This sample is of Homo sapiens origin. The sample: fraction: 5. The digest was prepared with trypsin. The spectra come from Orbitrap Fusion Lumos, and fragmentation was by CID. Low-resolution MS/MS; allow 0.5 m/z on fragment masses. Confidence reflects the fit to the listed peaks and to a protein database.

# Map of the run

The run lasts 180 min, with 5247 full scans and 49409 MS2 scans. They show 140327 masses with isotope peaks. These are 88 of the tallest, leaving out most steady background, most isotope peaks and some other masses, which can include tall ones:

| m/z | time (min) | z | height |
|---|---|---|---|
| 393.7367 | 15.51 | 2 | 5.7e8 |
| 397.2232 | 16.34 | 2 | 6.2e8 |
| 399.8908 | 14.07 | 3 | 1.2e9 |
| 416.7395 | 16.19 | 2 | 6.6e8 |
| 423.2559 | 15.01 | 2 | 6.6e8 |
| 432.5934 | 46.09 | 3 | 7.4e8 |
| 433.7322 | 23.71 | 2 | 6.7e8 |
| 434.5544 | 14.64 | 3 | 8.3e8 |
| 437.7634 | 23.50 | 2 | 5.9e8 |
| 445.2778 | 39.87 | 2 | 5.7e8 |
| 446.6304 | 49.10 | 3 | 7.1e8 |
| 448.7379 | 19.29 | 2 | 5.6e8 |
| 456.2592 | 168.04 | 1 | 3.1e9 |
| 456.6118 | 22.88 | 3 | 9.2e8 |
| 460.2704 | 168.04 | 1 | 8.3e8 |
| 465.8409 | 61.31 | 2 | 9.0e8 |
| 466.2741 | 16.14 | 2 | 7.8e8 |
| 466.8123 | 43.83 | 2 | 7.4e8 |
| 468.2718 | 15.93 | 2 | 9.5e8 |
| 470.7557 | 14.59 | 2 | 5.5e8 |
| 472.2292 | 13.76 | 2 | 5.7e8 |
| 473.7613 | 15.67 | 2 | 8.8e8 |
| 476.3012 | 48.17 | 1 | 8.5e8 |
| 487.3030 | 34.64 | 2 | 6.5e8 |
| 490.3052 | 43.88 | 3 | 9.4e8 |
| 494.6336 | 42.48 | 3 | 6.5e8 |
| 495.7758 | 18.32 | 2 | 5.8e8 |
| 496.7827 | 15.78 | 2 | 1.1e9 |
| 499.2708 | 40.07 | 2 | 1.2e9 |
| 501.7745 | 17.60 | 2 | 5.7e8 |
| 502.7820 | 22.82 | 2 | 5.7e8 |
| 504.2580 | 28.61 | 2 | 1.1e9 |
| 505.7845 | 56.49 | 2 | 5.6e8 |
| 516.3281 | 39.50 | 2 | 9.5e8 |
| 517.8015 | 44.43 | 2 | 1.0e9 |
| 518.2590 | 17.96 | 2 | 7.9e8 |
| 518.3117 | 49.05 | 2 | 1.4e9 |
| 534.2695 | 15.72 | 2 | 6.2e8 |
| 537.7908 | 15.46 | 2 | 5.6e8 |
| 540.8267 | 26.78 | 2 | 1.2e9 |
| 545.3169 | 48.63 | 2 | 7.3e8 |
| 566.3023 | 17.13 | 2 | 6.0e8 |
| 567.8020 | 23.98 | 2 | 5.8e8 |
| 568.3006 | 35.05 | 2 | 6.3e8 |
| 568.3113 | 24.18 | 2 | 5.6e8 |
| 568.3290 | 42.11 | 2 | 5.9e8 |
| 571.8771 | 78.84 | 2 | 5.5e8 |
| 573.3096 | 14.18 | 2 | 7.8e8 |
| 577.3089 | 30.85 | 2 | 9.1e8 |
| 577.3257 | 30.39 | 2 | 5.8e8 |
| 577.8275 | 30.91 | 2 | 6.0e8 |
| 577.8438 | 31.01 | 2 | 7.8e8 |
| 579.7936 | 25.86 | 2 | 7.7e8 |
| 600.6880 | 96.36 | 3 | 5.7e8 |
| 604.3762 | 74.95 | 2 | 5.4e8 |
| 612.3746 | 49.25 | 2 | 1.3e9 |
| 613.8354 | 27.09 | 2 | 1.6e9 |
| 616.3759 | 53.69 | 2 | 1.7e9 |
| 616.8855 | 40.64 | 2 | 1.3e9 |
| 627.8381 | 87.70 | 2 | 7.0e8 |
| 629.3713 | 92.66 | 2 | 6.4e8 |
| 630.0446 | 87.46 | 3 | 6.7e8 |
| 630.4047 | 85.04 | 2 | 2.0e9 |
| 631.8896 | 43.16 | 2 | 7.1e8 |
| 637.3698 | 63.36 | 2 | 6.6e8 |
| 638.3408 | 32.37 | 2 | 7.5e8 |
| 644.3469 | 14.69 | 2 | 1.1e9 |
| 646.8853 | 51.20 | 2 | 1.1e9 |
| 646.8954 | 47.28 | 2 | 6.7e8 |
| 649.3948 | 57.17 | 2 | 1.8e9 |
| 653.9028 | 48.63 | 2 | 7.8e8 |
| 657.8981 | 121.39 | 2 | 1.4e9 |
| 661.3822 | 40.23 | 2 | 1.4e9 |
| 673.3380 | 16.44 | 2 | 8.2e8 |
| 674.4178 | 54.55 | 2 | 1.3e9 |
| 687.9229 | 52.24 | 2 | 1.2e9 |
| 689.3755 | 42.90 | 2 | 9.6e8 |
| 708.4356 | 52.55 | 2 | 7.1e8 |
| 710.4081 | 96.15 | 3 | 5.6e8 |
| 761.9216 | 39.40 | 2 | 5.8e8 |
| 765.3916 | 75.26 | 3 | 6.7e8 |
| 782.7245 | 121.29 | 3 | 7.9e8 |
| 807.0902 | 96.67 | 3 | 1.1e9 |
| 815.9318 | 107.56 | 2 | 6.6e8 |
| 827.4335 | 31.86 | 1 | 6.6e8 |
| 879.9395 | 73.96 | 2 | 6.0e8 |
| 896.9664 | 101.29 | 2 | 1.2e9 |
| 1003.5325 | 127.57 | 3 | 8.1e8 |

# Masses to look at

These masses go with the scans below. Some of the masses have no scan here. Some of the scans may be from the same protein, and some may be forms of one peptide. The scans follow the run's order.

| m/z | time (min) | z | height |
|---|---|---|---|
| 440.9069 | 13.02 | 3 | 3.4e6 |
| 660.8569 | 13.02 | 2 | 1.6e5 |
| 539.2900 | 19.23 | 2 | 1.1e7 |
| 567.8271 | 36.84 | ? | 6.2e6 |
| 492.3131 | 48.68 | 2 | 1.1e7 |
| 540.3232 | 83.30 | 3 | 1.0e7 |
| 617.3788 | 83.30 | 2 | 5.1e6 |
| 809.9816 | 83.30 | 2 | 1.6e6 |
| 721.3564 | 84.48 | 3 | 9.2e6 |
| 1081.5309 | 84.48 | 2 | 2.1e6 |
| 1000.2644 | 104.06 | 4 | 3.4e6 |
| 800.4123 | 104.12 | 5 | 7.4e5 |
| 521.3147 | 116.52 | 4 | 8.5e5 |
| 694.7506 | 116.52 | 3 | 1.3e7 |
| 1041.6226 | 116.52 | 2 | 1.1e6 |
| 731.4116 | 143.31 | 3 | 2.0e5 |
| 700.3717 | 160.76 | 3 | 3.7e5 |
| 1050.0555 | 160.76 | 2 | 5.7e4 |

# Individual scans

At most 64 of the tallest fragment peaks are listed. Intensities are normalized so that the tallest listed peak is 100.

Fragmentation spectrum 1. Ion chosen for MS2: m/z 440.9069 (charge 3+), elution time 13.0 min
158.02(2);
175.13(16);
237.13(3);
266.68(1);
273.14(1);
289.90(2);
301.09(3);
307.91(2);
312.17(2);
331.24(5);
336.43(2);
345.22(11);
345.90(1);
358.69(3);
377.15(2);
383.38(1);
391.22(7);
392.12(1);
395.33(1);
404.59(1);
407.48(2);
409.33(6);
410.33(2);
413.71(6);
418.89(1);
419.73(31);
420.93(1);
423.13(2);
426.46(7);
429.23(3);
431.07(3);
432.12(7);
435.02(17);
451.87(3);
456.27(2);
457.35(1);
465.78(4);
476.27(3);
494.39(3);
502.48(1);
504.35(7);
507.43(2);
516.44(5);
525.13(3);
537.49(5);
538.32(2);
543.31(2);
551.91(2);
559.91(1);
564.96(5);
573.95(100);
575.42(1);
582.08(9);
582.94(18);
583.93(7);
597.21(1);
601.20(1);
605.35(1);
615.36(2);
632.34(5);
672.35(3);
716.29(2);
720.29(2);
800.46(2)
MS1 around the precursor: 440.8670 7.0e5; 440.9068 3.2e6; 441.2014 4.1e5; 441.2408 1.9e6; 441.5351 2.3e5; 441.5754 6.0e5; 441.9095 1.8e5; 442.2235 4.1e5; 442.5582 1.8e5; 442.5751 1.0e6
Peptide: (+229.16)-SRSEQLTDR (confident, 99%)
Peaks accounted for:
158.02(2) = ?;
175.13(16) = y1;
237.13(3) = ?;
266.68(1) = ?;
273.14(1) = ?;
289.90(2) = ?;
301.09(3) = ?;
307.91(2) = ?;
312.17(2) = ?;
331.24(5) = ?;
336.43(2) = ?;
345.22(11) = b4^2;
345.90(1) = ?;
358.69(3) = ?;
377.15(2) = ?;
383.38(1) = ?;
391.22(7) = y3;
392.12(1) = y3 isotope;
395.33(1) = ?;
404.59(1) = ?;
407.48(2) = ?;
409.33(6) = b5^2;
410.33(2) = ?;
413.71(6) = ?;
418.89(1) = ?;
419.73(31) = ?;
420.93(1) = ?;
423.13(2) = ?;
426.46(7) = ?;
429.23(3) = ?;
431.07(3) = ?;
432.12(7) = ?;
435.02(17) = parent-H2O^3;
451.87(3) = ?;
456.27(2) = ?;
457.35(1) = ?;
465.78(4) = b6^2;
476.27(3) = ?;
494.39(3) = ?;
502.48(1) = ?;
504.35(7) = y4;
507.43(2) = ?;
516.44(5) = b7^2;
525.13(3) = ?;
537.49(5) = ?;
538.32(2) = ?;
543.31(2) = b3-NH3;
551.91(2) = ?;
559.91(1) = ?;
564.96(5) = ?;
573.95(100) = b8^2;
575.42(1) = ?;
582.08(9) = ?;
582.94(18) = ?;
583.93(7) = ?;
597.21(1) = ?;
601.20(1) = ?;
605.35(1) = ?;
615.36(2) = ?;
632.34(5) = y5;
672.35(3) = ?;
716.29(2) = ?;
720.29(2) = ?;
800.46(2) = ?

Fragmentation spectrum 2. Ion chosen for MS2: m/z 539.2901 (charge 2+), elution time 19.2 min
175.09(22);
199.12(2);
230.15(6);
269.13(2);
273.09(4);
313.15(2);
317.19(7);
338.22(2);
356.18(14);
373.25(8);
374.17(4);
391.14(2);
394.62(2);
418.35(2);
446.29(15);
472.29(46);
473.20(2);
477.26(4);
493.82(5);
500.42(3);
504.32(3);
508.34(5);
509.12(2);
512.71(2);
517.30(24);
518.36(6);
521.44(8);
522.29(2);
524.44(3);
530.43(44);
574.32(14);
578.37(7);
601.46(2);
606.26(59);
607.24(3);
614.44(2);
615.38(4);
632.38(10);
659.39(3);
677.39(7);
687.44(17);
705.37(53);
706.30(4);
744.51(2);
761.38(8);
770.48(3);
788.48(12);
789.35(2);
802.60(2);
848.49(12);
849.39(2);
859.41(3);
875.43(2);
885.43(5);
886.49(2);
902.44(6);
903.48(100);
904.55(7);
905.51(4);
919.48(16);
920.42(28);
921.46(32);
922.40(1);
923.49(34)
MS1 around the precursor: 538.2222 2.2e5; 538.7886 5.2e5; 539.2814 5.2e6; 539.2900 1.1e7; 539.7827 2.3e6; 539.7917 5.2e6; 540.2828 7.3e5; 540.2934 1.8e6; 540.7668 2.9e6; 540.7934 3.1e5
Relative to scan 1, this peptide measures about 243.13 Da lighter. The peaks in common include that scan's y1, y4 and y5.
Peptide: (+229.16)-SEQLTDR (confident, 99%)
Peaks accounted for:
175.09(22) = y1;
199.12(2) = ?;
230.15(6) = ?;
269.13(2) = ?;
273.09(4) = y2-NH3;
313.15(2) = ?;
317.19(7) = b1;
338.22(2) = ?;
356.18(14) = ?;
373.25(8) = y3-H2O;
374.17(4) = ?;
391.14(2) = ?;
394.62(2) = ?;
418.35(2) = a2;
446.29(15) = b2;
472.29(46) = ?;
473.20(2) = ?;
477.26(4) = ?;
493.82(5) = ?;
500.42(3) = ?;
504.32(3) = y4;
508.34(5) = ?;
509.12(2) = ?;
512.71(2) = ?;
517.30(24) = ?;
518.36(6) = ?;
521.44(8) = ?;
522.29(2) = ?;
524.44(3) = ?;
530.43(44) = parent-H2O^2;
574.32(14) = b3;
578.37(7) = ?;
601.46(2) = ?;
606.26(59) = ?;
607.24(3) = ?;
614.44(2) = y5-H2O;
615.38(4) = y5-NH3;
632.38(10) = y5;
659.39(3) = a4;
677.39(7) = ?;
687.44(17) = b4;
705.37(53) = ?;
706.30(4) = ?;
744.51(2) = ?;
761.38(8) = y6;
770.48(3) = b5-H2O;
788.48(12) = b5;
789.35(2) = b5 isotope;
802.60(2) = ?;
848.49(12) = ?;
849.39(2) = ?;
859.41(3) = ?;
875.43(2) = ?;
885.43(5) = b6-H2O;
886.49(2) = ?;
902.44(6) = ?;
903.48(100) = b6;
904.55(7) = b6 isotope;
905.51(4) = ?;
919.48(16) = ?;
920.42(28) = ?;
921.46(32) = ?;
922.40(1) = ?;
923.49(34) = ?

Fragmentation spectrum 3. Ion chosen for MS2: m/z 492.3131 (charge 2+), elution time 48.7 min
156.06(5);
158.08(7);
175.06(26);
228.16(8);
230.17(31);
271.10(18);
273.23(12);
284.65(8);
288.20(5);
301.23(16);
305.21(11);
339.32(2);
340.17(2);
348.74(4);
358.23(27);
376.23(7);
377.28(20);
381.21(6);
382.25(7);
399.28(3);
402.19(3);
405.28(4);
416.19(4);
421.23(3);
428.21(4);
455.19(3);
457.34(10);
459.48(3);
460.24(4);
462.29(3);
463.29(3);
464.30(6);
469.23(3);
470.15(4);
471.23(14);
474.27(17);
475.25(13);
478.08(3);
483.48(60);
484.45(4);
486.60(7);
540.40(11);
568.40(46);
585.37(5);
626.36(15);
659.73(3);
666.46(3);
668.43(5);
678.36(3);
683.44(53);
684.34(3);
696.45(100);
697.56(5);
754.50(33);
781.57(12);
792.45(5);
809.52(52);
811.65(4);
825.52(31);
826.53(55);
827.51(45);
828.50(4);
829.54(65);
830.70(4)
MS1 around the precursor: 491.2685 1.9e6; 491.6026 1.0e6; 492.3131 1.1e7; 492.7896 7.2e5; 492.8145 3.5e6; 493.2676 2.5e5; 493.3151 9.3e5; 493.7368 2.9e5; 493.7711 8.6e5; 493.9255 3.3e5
Peptide: (+229.16)-AGLPQLR (leaning, 70%); (+229.16)-AGLQPLR (doubtful, 5%); something else (doubtful, 25%)
The peaks leave doubt about the order of one residue pair.
Peaks accounted for (best match):
156.06(5) = ?;
158.08(7) = y1-NH3;
175.06(26) = y1;
228.16(8) = ?;
230.17(31) = ?;
271.10(18) = y2-NH3;
273.23(12) = a1;
284.65(8) = ?;
288.20(5) = y2;
301.23(16) = b1;
305.21(11) = ?;
339.32(2) = ?;
340.17(2) = ?;
348.74(4) = ?;
358.23(27) = b2;
376.23(7) = ?;
377.28(20) = ?;
381.21(6) = ?;
382.25(7) = ?;
399.28(3) = y3-NH3;
402.19(3) = ?;
405.28(4) = ?;
416.19(4) = y3;
421.23(3) = ?;
428.21(4) = ?;
455.19(3) = ?;
457.34(10) = ?;
459.48(3) = ?;
460.24(4) = ?;
462.29(3) = ?;
463.29(3) = ?;
464.30(6) = ?;
469.23(3) = ?;
470.15(4) = ?;
471.23(14) = b3;
474.27(17) = ?;
475.25(13) = ?;
478.08(3) = ?;
483.48(60) = parent-H2O^2;
484.45(4) = ?;
486.60(7) = ?;
540.40(11) = a4;
568.40(46) = b4;
585.37(5) = ?;
626.36(15) = y5;
659.73(3) = ?;
666.46(3) = y6-NH3;
668.43(5) = a5;
678.36(3) = b5-H2O;
683.44(53) = y6;
684.34(3) = y6 isotope;
696.45(100) = b5;
697.56(5) = b5 isotope;
754.50(33) = ?;
781.57(12) = a6;
792.45(5) = b6-NH3;
809.52(52) = b6;
811.65(4) = ?;
825.52(31) = ?;
826.53(55) = ?;
827.51(45) = ?;
828.50(4) = ?;
829.54(65) = ?;
830.70(4) = ?

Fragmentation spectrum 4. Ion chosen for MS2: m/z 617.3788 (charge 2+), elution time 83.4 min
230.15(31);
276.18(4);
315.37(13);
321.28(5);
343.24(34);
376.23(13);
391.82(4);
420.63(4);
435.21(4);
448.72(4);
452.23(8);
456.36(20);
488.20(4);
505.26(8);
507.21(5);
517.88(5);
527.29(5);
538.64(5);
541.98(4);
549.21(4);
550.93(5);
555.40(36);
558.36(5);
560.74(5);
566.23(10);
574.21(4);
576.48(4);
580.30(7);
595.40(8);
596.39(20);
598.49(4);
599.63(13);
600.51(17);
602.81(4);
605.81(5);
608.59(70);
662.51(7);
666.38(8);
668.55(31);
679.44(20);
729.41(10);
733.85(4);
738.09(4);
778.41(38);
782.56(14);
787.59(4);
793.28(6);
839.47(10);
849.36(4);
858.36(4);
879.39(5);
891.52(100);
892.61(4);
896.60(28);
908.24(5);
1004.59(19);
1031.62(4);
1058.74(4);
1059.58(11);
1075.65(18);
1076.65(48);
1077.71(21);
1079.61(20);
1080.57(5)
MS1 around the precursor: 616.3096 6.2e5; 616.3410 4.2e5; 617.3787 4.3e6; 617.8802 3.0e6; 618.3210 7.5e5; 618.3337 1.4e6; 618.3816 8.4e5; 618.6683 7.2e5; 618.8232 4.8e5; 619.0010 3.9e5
Peptide: (+229.16)-ILVLNGGYR (confident, 99%)
Peaks accounted for:
230.15(31) = ?;
276.18(4) = ?;
315.37(13) = a1;
321.28(5) = ?;
343.24(34) = b1;
376.23(13) = ?;
391.82(4) = ?;
420.63(4) = ?;
435.21(4) = y4-NH3;
448.72(4) = ?;
452.23(8) = y4;
456.36(20) = b2;
488.20(4) = ?;
505.26(8) = ?;
507.21(5) = ?;
517.88(5) = ?;
527.29(5) = ?;
538.64(5) = ?;
541.98(4) = ?;
549.21(4) = y5-NH3;
550.93(5) = ?;
555.40(36) = b3;
558.36(5) = ?;
560.74(5) = ?;
566.23(10) = y5;
574.21(4) = ?;
576.48(4) = ?;
580.30(7) = ?;
595.40(8) = ?;
596.39(20) = ?;
598.49(4) = ?;
599.63(13) = ?;
600.51(17) = ?;
602.81(4) = ?;
605.81(5) = ?;
608.59(70) = parent-H2O^2;
662.51(7) = ?;
666.38(8) = ?;
668.55(31) = b4;
679.44(20) = y6;
729.41(10) = ?;
733.85(4) = ?;
738.09(4) = ?;
778.41(38) = y7;
782.56(14) = b5;
787.59(4) = ?;
793.28(6) = ?;
839.47(10) = b6;
849.36(4) = ?;
858.36(4) = ?;
879.39(5) = ?;
891.52(100) = y8;
892.61(4) = y8 isotope;
896.60(28) = b7;
908.24(5) = ?;
1004.59(19) = ?;
1031.62(4) = a8;
1058.74(4) = ?;
1059.58(11) = b8;
1075.65(18) = ?;
1076.65(48) = ?;
1077.71(21) = ?;
1079.61(20) = ?;
1080.57(5) = ?

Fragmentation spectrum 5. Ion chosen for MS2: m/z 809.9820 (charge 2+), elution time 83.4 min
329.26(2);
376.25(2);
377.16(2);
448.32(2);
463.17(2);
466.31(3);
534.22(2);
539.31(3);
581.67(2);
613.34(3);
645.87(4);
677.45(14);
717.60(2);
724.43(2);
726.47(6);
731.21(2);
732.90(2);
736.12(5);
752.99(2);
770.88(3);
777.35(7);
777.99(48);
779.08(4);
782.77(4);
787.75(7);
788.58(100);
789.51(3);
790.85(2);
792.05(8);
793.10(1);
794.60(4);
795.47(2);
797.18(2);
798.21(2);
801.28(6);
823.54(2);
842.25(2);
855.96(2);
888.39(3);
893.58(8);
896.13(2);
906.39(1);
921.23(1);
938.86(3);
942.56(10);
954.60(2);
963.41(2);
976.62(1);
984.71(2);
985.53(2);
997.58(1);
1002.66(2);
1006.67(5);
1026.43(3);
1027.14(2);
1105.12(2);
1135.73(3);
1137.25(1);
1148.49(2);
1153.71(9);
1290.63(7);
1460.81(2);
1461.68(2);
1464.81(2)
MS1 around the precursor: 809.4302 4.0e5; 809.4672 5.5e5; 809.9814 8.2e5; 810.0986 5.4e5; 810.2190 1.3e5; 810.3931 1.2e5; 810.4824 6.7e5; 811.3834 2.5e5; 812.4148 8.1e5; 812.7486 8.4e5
Peptide: (+229.16)-VHFITDTLSK(+229.16) (confident, 99%)
Peaks accounted for:
329.26(2) = ?;
376.25(2) = y1;
377.16(2) = ?;
448.32(2) = b2-H2O;
463.17(2) = ?;
466.31(3) = b2;
534.22(2) = ?;
539.31(3) = ?;
581.67(2) = ?;
613.34(3) = b3;
645.87(4) = y9^2;
677.45(14) = y4;
717.60(2) = ?;
724.43(2) = ?;
726.47(6) = b4;
731.21(2) = ?;
732.90(2) = ?;
736.12(5) = ?;
752.99(2) = ?;
770.88(3) = ?;
777.35(7) = ?;
777.99(48) = ?;
779.08(4) = ?;
782.77(4) = ?;
787.75(7) = ?;
788.58(100) = ?;
789.51(3) = ?;
790.85(2) = ?;
792.05(8) = ?;
793.10(1) = ?;
794.60(4) = ?;
795.47(2) = ?;
797.18(2) = ?;
798.21(2) = ?;
801.28(6) = ?;
823.54(2) = ?;
842.25(2) = ?;
855.96(2) = ?;
888.39(3) = ?;
893.58(8) = y6;
896.13(2) = ?;
906.39(1) = ?;
921.23(1) = ?;
938.86(3) = ?;
942.56(10) = b6;
954.60(2) = ?;
963.41(2) = ?;
976.62(1) = ?;
984.71(2) = ?;
985.53(2) = ?;
997.58(1) = ?;
1002.66(2) = ?;
1006.67(5) = y7;
1026.43(3) = ?;
1027.14(2) = ?;
1105.12(2) = ?;
1135.73(3) = y8-H2O;
1137.25(1) = ?;
1148.49(2) = ?;
1153.71(9) = y8;
1290.63(7) = y9;
1460.81(2) = ?;
1461.68(2) = ?;
1464.81(2) = ?

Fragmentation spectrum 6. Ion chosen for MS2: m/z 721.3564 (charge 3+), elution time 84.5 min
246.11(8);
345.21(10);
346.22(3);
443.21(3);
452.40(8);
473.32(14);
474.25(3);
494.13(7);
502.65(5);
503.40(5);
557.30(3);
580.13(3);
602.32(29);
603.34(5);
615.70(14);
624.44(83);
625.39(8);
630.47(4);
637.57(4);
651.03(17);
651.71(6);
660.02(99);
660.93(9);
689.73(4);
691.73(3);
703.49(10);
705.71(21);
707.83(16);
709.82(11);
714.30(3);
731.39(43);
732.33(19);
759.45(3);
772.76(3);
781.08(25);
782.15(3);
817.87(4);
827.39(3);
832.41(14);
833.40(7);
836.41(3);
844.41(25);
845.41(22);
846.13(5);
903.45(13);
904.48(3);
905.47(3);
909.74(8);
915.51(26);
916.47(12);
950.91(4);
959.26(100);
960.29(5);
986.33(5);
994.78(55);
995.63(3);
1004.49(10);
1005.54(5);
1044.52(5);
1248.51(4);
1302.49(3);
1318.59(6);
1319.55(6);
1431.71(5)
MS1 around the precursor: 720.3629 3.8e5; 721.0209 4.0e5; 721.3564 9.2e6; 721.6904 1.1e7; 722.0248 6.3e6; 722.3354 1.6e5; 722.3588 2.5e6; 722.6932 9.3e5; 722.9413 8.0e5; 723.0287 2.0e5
Peptide: (+229.16)-ATDWEATNEAIEEQVAR (confident, 99%)
Peaks accounted for:
246.11(8) = y2;
345.21(10) = y3;
346.22(3) = ?;
443.21(3) = ?;
452.40(8) = ?;
473.32(14) = y4;
474.25(3) = y4 isotope;
494.13(7) = ?;
502.65(5) = ?;
503.40(5) = ?;
557.30(3) = ?;
580.13(3) = ?;
602.32(29) = y5;
603.34(5) = y5 isotope;
615.70(14) = ?;
624.44(83) = b9^2;
625.39(8) = ?;
630.47(4) = y11^2;
637.57(4) = ?;
651.03(17) = b10-H2O^2;
651.71(6) = ?;
660.02(99) = b10^2;
660.93(9) = ?;
689.73(4) = ?;
691.73(3) = ?;
703.49(10) = b4;
705.71(21) = ?;
707.83(16) = b11-H2O^2 or b11-NH3^2;
709.82(11) = ?;
714.30(3) = y6-NH3;
731.39(43) = y6;
732.33(19) = y6 isotope;
759.45(3) = ?;
772.76(3) = ?;
781.08(25) = b12^2;
782.15(3) = ?;
817.87(4) = ?;
827.39(3) = y7-NH3;
832.41(14) = b5;
833.40(7) = b5 isotope;
836.41(3) = b13-H2O^2;
844.41(25) = y7;
845.41(22) = ?;
846.13(5) = ?;
903.45(13) = b6;
904.48(3) = b6 isotope;
905.47(3) = ?;
909.74(8) = b14^2;
915.51(26) = y8;
916.47(12) = y8 isotope;
950.91(4) = ?;
959.26(100) = b15^2;
960.29(5) = ?;
986.33(5) = ?;
994.78(55) = b16^2;
995.63(3) = ?;
1004.49(10) = b7;
1005.54(5) = b7 isotope;
1044.52(5) = y9;
1248.51(4) = ?;
1302.49(3) = ?;
1318.59(6) = b10;
1319.55(6) = ?;
1431.71(5) = b11

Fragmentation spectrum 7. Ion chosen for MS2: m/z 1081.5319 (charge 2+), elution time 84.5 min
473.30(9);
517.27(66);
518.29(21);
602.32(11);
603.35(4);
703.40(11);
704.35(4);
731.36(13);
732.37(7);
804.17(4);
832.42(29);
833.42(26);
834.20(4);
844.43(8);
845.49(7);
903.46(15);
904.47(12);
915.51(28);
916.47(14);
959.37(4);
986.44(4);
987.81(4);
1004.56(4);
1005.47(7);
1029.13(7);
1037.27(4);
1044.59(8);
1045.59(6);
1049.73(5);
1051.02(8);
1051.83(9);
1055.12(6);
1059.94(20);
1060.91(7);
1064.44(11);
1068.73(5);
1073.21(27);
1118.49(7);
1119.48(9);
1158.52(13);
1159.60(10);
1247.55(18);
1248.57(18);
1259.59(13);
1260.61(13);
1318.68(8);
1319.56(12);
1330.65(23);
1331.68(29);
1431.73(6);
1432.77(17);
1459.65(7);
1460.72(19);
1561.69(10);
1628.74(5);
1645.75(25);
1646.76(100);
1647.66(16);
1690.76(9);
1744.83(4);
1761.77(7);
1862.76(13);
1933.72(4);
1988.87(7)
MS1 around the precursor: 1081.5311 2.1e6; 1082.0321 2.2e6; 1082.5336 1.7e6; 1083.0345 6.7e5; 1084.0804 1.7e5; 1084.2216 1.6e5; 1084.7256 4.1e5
The same neutral mass as scan 6, in a different charge state and at about the same time. The peaks in common include that scan's b10, b11, y4, y5, y6, y7, y8 and y9.
Peptide: (+229.16)-ATDWEATNEAIEEQVAR (confident, 99%)
Peaks accounted for:
473.30(9) = y4;
517.27(66) = b3;
518.29(21) = b3 isotope;
602.32(11) = y5;
603.35(4) = y5 isotope;
703.40(11) = b4;
704.35(4) = b4 isotope;
731.36(13) = y6;
732.37(7) = y6 isotope;
804.17(4) = ?;
832.42(29) = b5;
833.42(26) = ?;
834.20(4) = ?;
844.43(8) = y7;
845.49(7) = ?;
903.46(15) = b6;
904.47(12) = ?;
915.51(28) = y8;
916.47(14) = y8 isotope;
959.37(4) = ?;
986.44(4) = b7-H2O;
987.81(4) = ?;
1004.56(4) = b7;
1005.47(7) = ?;
1029.13(7) = ?;
1037.27(4) = ?;
1044.59(8) = y9;
1045.59(6) = y9 isotope;
1049.73(5) = ?;
1051.02(8) = ?;
1051.83(9) = ?;
1055.12(6) = ?;
1059.94(20) = ?;
1060.91(7) = ?;
1064.44(11) = ?;
1068.73(5) = ?;
1073.21(27) = ?;
1118.49(7) = b8;
1119.48(9) = ?;
1158.52(13) = y10;
1159.60(10) = y10 isotope;
1247.55(18) = b9;
1248.57(18) = ?;
1259.59(13) = y11;
1260.61(13) = ?;
1318.68(8) = b10;
1319.56(12) = ?;
1330.65(23) = y12;
1331.68(29) = ?;
1431.73(6) = b11;
1432.77(17) = ?;
1459.65(7) = y13;
1460.72(19) = ?;
1561.69(10) = ?;
1628.74(5) = y14-NH3;
1645.75(25) = y14;
1646.76(100) = ?;
1647.66(16) = ?;
1690.76(9) = ?;
1744.83(4) = ?;
1761.77(7) = ?;
1862.76(13) = ?;
1933.72(4) = ?;
1988.87(7) = ?

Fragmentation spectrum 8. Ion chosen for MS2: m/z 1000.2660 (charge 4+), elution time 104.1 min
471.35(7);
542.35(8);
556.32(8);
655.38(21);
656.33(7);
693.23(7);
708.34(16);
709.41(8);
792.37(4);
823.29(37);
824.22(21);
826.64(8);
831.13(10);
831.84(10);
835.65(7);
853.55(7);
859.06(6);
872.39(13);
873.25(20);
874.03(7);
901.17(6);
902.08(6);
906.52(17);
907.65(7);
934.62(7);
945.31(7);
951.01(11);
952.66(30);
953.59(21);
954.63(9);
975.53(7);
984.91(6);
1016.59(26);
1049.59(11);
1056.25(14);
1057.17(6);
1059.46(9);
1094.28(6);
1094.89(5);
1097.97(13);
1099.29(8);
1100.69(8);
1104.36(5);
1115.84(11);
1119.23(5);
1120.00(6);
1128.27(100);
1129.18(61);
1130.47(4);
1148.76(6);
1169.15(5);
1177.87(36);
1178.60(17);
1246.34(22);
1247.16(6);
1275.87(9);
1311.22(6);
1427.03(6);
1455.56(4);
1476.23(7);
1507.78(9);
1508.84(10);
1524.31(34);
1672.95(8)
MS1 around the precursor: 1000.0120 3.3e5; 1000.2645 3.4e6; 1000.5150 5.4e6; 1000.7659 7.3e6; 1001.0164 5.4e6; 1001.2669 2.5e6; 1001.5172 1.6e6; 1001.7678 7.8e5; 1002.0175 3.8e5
Peptide: (+229.16)-IQALPTVPVTEEHVGSGLEC(+57.02)PVC(+57.02)K(+229.16)DDYALGER (confident, 99%)
Peaks accounted for:
471.35(7) = b2;
542.35(8) = b3;
556.32(8) = ?;
655.38(21) = b4;
656.33(7) = b4 isotope;
693.23(7) = ?;
708.34(16) = y6;
709.41(8) = y6 isotope;
792.37(4) = ?;
823.29(37) = y7;
824.22(21) = y7 isotope;
826.64(8) = y12^2;
831.13(10) = y20^3;
831.84(10) = ?;
835.65(7) = ?;
853.55(7) = b6;
859.06(6) = ?;
872.39(13) = b14^2;
873.25(20) = ?;
874.03(7) = ?;
901.17(6) = b15^2;
902.08(6) = ?;
906.52(17) = y13^2;
907.65(7) = ?;
934.62(7) = b7-H2O;
945.31(7) = ?;
951.01(11) = y23^3;
952.66(30) = b7;
953.59(21) = b7 isotope;
954.63(9) = ?;
975.53(7) = ?;
984.91(6) = ?;
1016.59(26) = ?;
1049.59(11) = b8;
1056.25(14) = y16^2;
1057.17(6) = ?;
1059.46(9) = b25^3;
1094.28(6) = b19^2;
1094.89(5) = ?;
1097.97(13) = ?;
1099.29(8) = ?;
1100.69(8) = ?;
1104.36(5) = ?;
1115.84(11) = ?;
1119.23(5) = ?;
1120.00(6) = ?;
1128.27(100) = y18^2;
1129.18(61) = ?;
1130.47(4) = ?;
1148.76(6) = b9;
1169.15(5) = ?;
1177.87(36) = y19^2;
1178.60(17) = ?;
1246.34(22) = y20^2;
1247.16(6) = ?;
1275.87(9) = ?;
1311.22(6) = ?;
1427.03(6) = ?;
1455.56(4) = y10;
1476.23(7) = ?;
1507.78(9) = b12;
1508.84(10) = b12 isotope;
1524.31(34) = ?;
1672.95(8) = ?

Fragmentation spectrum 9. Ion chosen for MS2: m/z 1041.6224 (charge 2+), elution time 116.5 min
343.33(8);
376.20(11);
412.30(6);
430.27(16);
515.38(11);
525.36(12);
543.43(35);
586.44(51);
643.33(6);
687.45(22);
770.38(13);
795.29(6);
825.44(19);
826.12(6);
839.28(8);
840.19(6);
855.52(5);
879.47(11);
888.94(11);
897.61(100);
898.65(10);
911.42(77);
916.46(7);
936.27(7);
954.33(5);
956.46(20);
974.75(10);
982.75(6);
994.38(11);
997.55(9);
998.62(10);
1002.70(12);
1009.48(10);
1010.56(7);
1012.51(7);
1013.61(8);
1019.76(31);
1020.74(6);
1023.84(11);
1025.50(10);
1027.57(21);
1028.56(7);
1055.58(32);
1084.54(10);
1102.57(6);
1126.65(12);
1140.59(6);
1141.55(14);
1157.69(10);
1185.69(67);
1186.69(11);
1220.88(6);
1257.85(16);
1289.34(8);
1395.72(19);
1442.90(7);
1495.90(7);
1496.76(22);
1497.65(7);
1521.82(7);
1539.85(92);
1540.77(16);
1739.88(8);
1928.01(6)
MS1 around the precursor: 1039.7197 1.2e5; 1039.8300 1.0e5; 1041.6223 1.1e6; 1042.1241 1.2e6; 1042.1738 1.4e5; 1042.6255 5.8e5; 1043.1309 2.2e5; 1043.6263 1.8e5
Peptide: (+229.16)-ISLPGQMAGTPITPLK(+229.16) (confident, 99%)
Peaks accounted for:
343.33(8) = b1;
376.20(11) = y1;
412.30(6) = b2-H2O;
430.27(16) = b2;
515.38(11) = a3;
525.36(12) = b3-H2O;
543.43(35) = b3;
586.44(51) = y3;
643.33(6) = ?;
687.45(22) = y4;
770.38(13) = y13^2;
795.29(6) = ?;
825.44(19) = b6;
826.12(6) = ?;
839.28(8) = ?;
840.19(6) = ?;
855.52(5) = ?;
879.47(11) = y6-H2O;
888.94(11) = ?;
897.61(100) = y6;
898.65(10) = y6 isotope;
911.42(77) = ?;
916.46(7) = ?;
936.27(7) = ?;
954.33(5) = ?;
956.46(20) = b7;
974.75(10) = ?;
982.75(6) = ?;
994.38(11) = ?;
997.55(9) = ?;
998.62(10) = y7;
1002.70(12) = ?;
1009.48(10) = b8-H2O;
1010.56(7) = ?;
1012.51(7) = ?;
1013.61(8) = ?;
1019.76(31) = ?;
1020.74(6) = ?;
1023.84(11) = ?;
1025.50(10) = ?;
1027.57(21) = b8;
1028.56(7) = b8 isotope;
1055.58(32) = y8;
1084.54(10) = b9;
1102.57(6) = ?;
1126.65(12) = y9;
1140.59(6) = ?;
1141.55(14) = ?;
1157.69(10) = a10;
1185.69(67) = b10;
1186.69(11) = b10 isotope;
1220.88(6) = ?;
1257.85(16) = y10;
1289.34(8) = ?;
1395.72(19) = b12;
1442.90(7) = y12;
1495.90(7) = ?;
1496.76(22) = b13;
1497.65(7) = b13 isotope;
1521.82(7) = y13-H2O;
1539.85(92) = y13;
1540.77(16) = y13 isotope;
1739.88(8) = y15;
1928.01(6) = ?

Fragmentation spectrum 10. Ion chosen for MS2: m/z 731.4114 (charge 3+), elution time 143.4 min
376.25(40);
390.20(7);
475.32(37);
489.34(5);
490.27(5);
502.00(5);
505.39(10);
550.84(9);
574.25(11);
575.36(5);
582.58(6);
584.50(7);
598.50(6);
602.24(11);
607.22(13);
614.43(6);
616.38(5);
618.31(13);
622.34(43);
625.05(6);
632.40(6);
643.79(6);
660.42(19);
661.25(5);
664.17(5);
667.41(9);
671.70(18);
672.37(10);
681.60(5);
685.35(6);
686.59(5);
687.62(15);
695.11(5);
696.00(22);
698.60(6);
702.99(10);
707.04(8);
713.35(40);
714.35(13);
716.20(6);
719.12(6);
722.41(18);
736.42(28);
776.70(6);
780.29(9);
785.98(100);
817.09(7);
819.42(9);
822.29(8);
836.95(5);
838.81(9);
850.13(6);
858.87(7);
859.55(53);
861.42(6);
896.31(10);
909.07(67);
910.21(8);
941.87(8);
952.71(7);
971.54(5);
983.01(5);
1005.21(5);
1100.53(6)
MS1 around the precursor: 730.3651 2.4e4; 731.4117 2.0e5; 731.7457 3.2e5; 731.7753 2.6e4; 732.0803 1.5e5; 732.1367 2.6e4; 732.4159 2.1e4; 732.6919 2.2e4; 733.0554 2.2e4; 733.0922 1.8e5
Peptide: (+229.16)-SLEGLNQELEEVFVK(+229.16) (confident, 99%)
Peaks accounted for:
376.25(40) = y1;
390.20(7) = ?;
475.32(37) = y2;
489.34(5) = ?;
490.27(5) = ?;
502.00(5) = ?;
505.39(10) = ?;
550.84(9) = b8^2;
574.25(11) = ?;
575.36(5) = ?;
582.58(6) = ?;
584.50(7) = ?;
598.50(6) = ?;
602.24(11) = ?;
607.22(13) = b9^2;
614.43(6) = ?;
616.38(5) = b4;
618.31(13) = ?;
622.34(43) = y3;
625.05(6) = ?;
632.40(6) = ?;
643.79(6) = ?;
660.42(19) = ?;
661.25(5) = ?;
664.17(5) = ?;
667.41(9) = ?;
671.70(18) = b10^2;
672.37(10) = ?;
681.60(5) = ?;
685.35(6) = ?;
686.59(5) = ?;
687.62(15) = ?;
695.11(5) = ?;
696.00(22) = ?;
698.60(6) = ?;
702.99(10) = ?;
707.04(8) = ?;
713.35(40) = ?;
714.35(13) = ?;
716.20(6) = ?;
719.12(6) = ?;
722.41(18) = ?;
736.42(28) = b11^2;
776.70(6) = ?;
780.29(9) = ?;
785.98(100) = b12^2;
817.09(7) = ?;
819.42(9) = ?;
822.29(8) = ?;
836.95(5) = ?;
838.81(9) = ?;
850.13(6) = ?;
858.87(7) = ?;
859.55(53) = b13^2;
861.42(6) = ?;
896.31(10) = ?;
909.07(67) = b14^2;
910.21(8) = ?;
941.87(8) = ?;
952.71(7) = ?;
971.54(5) = b7;
983.01(5) = ?;
1005.21(5) = ?;
1100.53(6) = b8

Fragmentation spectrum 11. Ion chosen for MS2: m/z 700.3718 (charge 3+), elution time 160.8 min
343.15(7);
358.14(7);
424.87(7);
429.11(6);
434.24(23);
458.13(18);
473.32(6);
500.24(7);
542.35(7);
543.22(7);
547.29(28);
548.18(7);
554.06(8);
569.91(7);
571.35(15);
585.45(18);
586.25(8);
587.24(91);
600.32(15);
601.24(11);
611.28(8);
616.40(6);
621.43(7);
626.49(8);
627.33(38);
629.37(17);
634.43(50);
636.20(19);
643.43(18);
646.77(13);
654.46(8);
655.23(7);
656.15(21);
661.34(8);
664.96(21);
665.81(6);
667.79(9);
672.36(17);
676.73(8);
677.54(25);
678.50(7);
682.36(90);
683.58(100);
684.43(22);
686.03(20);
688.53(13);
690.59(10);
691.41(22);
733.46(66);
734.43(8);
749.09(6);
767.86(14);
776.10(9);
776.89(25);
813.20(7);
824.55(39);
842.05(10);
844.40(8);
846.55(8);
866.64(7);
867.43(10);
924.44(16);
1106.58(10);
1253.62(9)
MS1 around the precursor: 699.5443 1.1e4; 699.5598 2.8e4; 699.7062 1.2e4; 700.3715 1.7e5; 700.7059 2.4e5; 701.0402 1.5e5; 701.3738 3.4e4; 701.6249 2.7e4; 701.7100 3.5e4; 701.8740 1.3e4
Peptide: (+229.16)-AGLEPFFDFIVSIN(+0.98)GSR (fairly confident, 95%)
Peaks accounted for:
343.15(7) = ?;
358.14(7) = ?;
424.87(7) = ?;
429.11(6) = ?;
434.24(23) = y4;
458.13(18) = ?;
473.32(6) = ?;
500.24(7) = ?;
542.35(7) = ?;
543.22(7) = ?;
547.29(28) = y5;
548.18(7) = y5 isotope;
554.06(8) = b8^2;
569.91(7) = ?;
571.35(15) = ?;
585.45(18) = ?;
586.25(8) = ?;
587.24(91) = ?;
600.32(15) = b4;
601.24(11) = ?;
611.28(8) = ?;
616.40(6) = y6-H2O;
621.43(7) = ?;
626.49(8) = ?;
627.33(38) = b9^2;
629.37(17) = ?;
634.43(50) = y6;
636.20(19) = ?;
643.43(18) = ?;
646.77(13) = ?;
654.46(8) = ?;
655.23(7) = ?;
656.15(21) = ?;
661.34(8) = ?;
664.96(21) = ?;
665.81(6) = ?;
667.79(9) = ?;
672.36(17) = ?;
676.73(8) = ?;
677.54(25) = ?;
678.50(7) = ?;
682.36(90) = ?;
683.58(100) = b10^2;
684.43(22) = ?;
686.03(20) = ?;
688.53(13) = ?;
690.59(10) = ?;
691.41(22) = ?;
733.46(66) = y7;
734.43(8) = y7 isotope;
749.09(6) = ?;
767.86(14) = ?;
776.10(9) = ?;
776.89(25) = b12^2;
813.20(7) = ?;
824.55(39) = b13-H2O^2;
842.05(10) = ?;
844.40(8) = b6;
846.55(8) = y8;
866.64(7) = ?;
867.43(10) = ?;
924.44(16) = ?;
1106.58(10) = b8;
1253.62(9) = b9

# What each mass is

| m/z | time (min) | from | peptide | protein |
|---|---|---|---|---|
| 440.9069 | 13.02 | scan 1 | (+229.16)-SRSEQLTDR | GPD2 |
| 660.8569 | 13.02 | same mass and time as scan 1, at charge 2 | (+229.16)-SRSEQLTDR | GPD2 |
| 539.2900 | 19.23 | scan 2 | (+229.16)-SEQLTDR | GPD2 |
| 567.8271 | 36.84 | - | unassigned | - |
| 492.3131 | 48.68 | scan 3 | (+229.16)-AGLPQLR (uncertain) | - |
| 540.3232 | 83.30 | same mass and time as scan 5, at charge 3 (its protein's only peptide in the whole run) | (+229.16)-VHFITDTLSK(+229.16) | POLB (rests on one peptide) |
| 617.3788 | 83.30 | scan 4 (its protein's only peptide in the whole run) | (+229.16)-ILVLNGGYR | KIN (rests on one peptide) |
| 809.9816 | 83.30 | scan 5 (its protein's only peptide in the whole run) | (+229.16)-VHFITDTLSK(+229.16) | POLB (rests on one peptide) |
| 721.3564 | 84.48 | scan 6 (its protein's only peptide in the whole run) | (+229.16)-ATDWEATNEAIEEQVAR | OTUD5 (rests on one peptide) |
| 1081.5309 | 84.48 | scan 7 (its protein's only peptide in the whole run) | (+229.16)-ATDWEATNEAIEEQVAR | OTUD5 (rests on one peptide) |
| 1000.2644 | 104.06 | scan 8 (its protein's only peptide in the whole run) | (+229.16)-IQALPTVPVTEEHVGSGLEC(+57.02)PVC(+57.02)K(+229.16)DDYALGER | RNF126 (rests on one peptide) |
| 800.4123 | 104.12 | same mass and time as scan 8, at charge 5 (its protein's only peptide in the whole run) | (+229.16)-IQALPTVPVTEEHVGSGLEC(+57.02)PVC(+57.02)K(+229.16)DDYALGER | RNF126 (rests on one peptide) |
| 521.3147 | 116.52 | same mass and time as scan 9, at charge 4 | (+229.16)-ISLPGQMAGTPITPLK(+229.16) | GORASP2 |
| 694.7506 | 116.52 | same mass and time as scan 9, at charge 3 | (+229.16)-ISLPGQMAGTPITPLK(+229.16) | GORASP2 |
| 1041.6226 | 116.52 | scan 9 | (+229.16)-ISLPGQMAGTPITPLK(+229.16) | GORASP2 |
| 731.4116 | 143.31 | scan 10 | (+229.16)-SLEGLNQELEEVFVK(+229.16) | FAM117A |
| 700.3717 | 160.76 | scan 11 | (+229.16)-AGLEPFFDFIVSIN(+0.98)GSR | GORASP2 |
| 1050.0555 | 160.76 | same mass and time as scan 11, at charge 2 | (+229.16)-AGLEPFFDFIVSIN(+0.98)GSR | GORASP2 |

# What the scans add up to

- Scans 1 and 2: 2 peptides of Glycerol-3-phosphate dehydrogenase, mitochondrial (GPD2, P43304). These scans cover residues 607-615 of its 727 residues.
- Scans 9 and 11: 2 peptides of Golgi reassembly-stacking protein 2 (GORASP2, Q9H8Y8). These scans cover residues 31-47 and 213-228 of its 452 residues.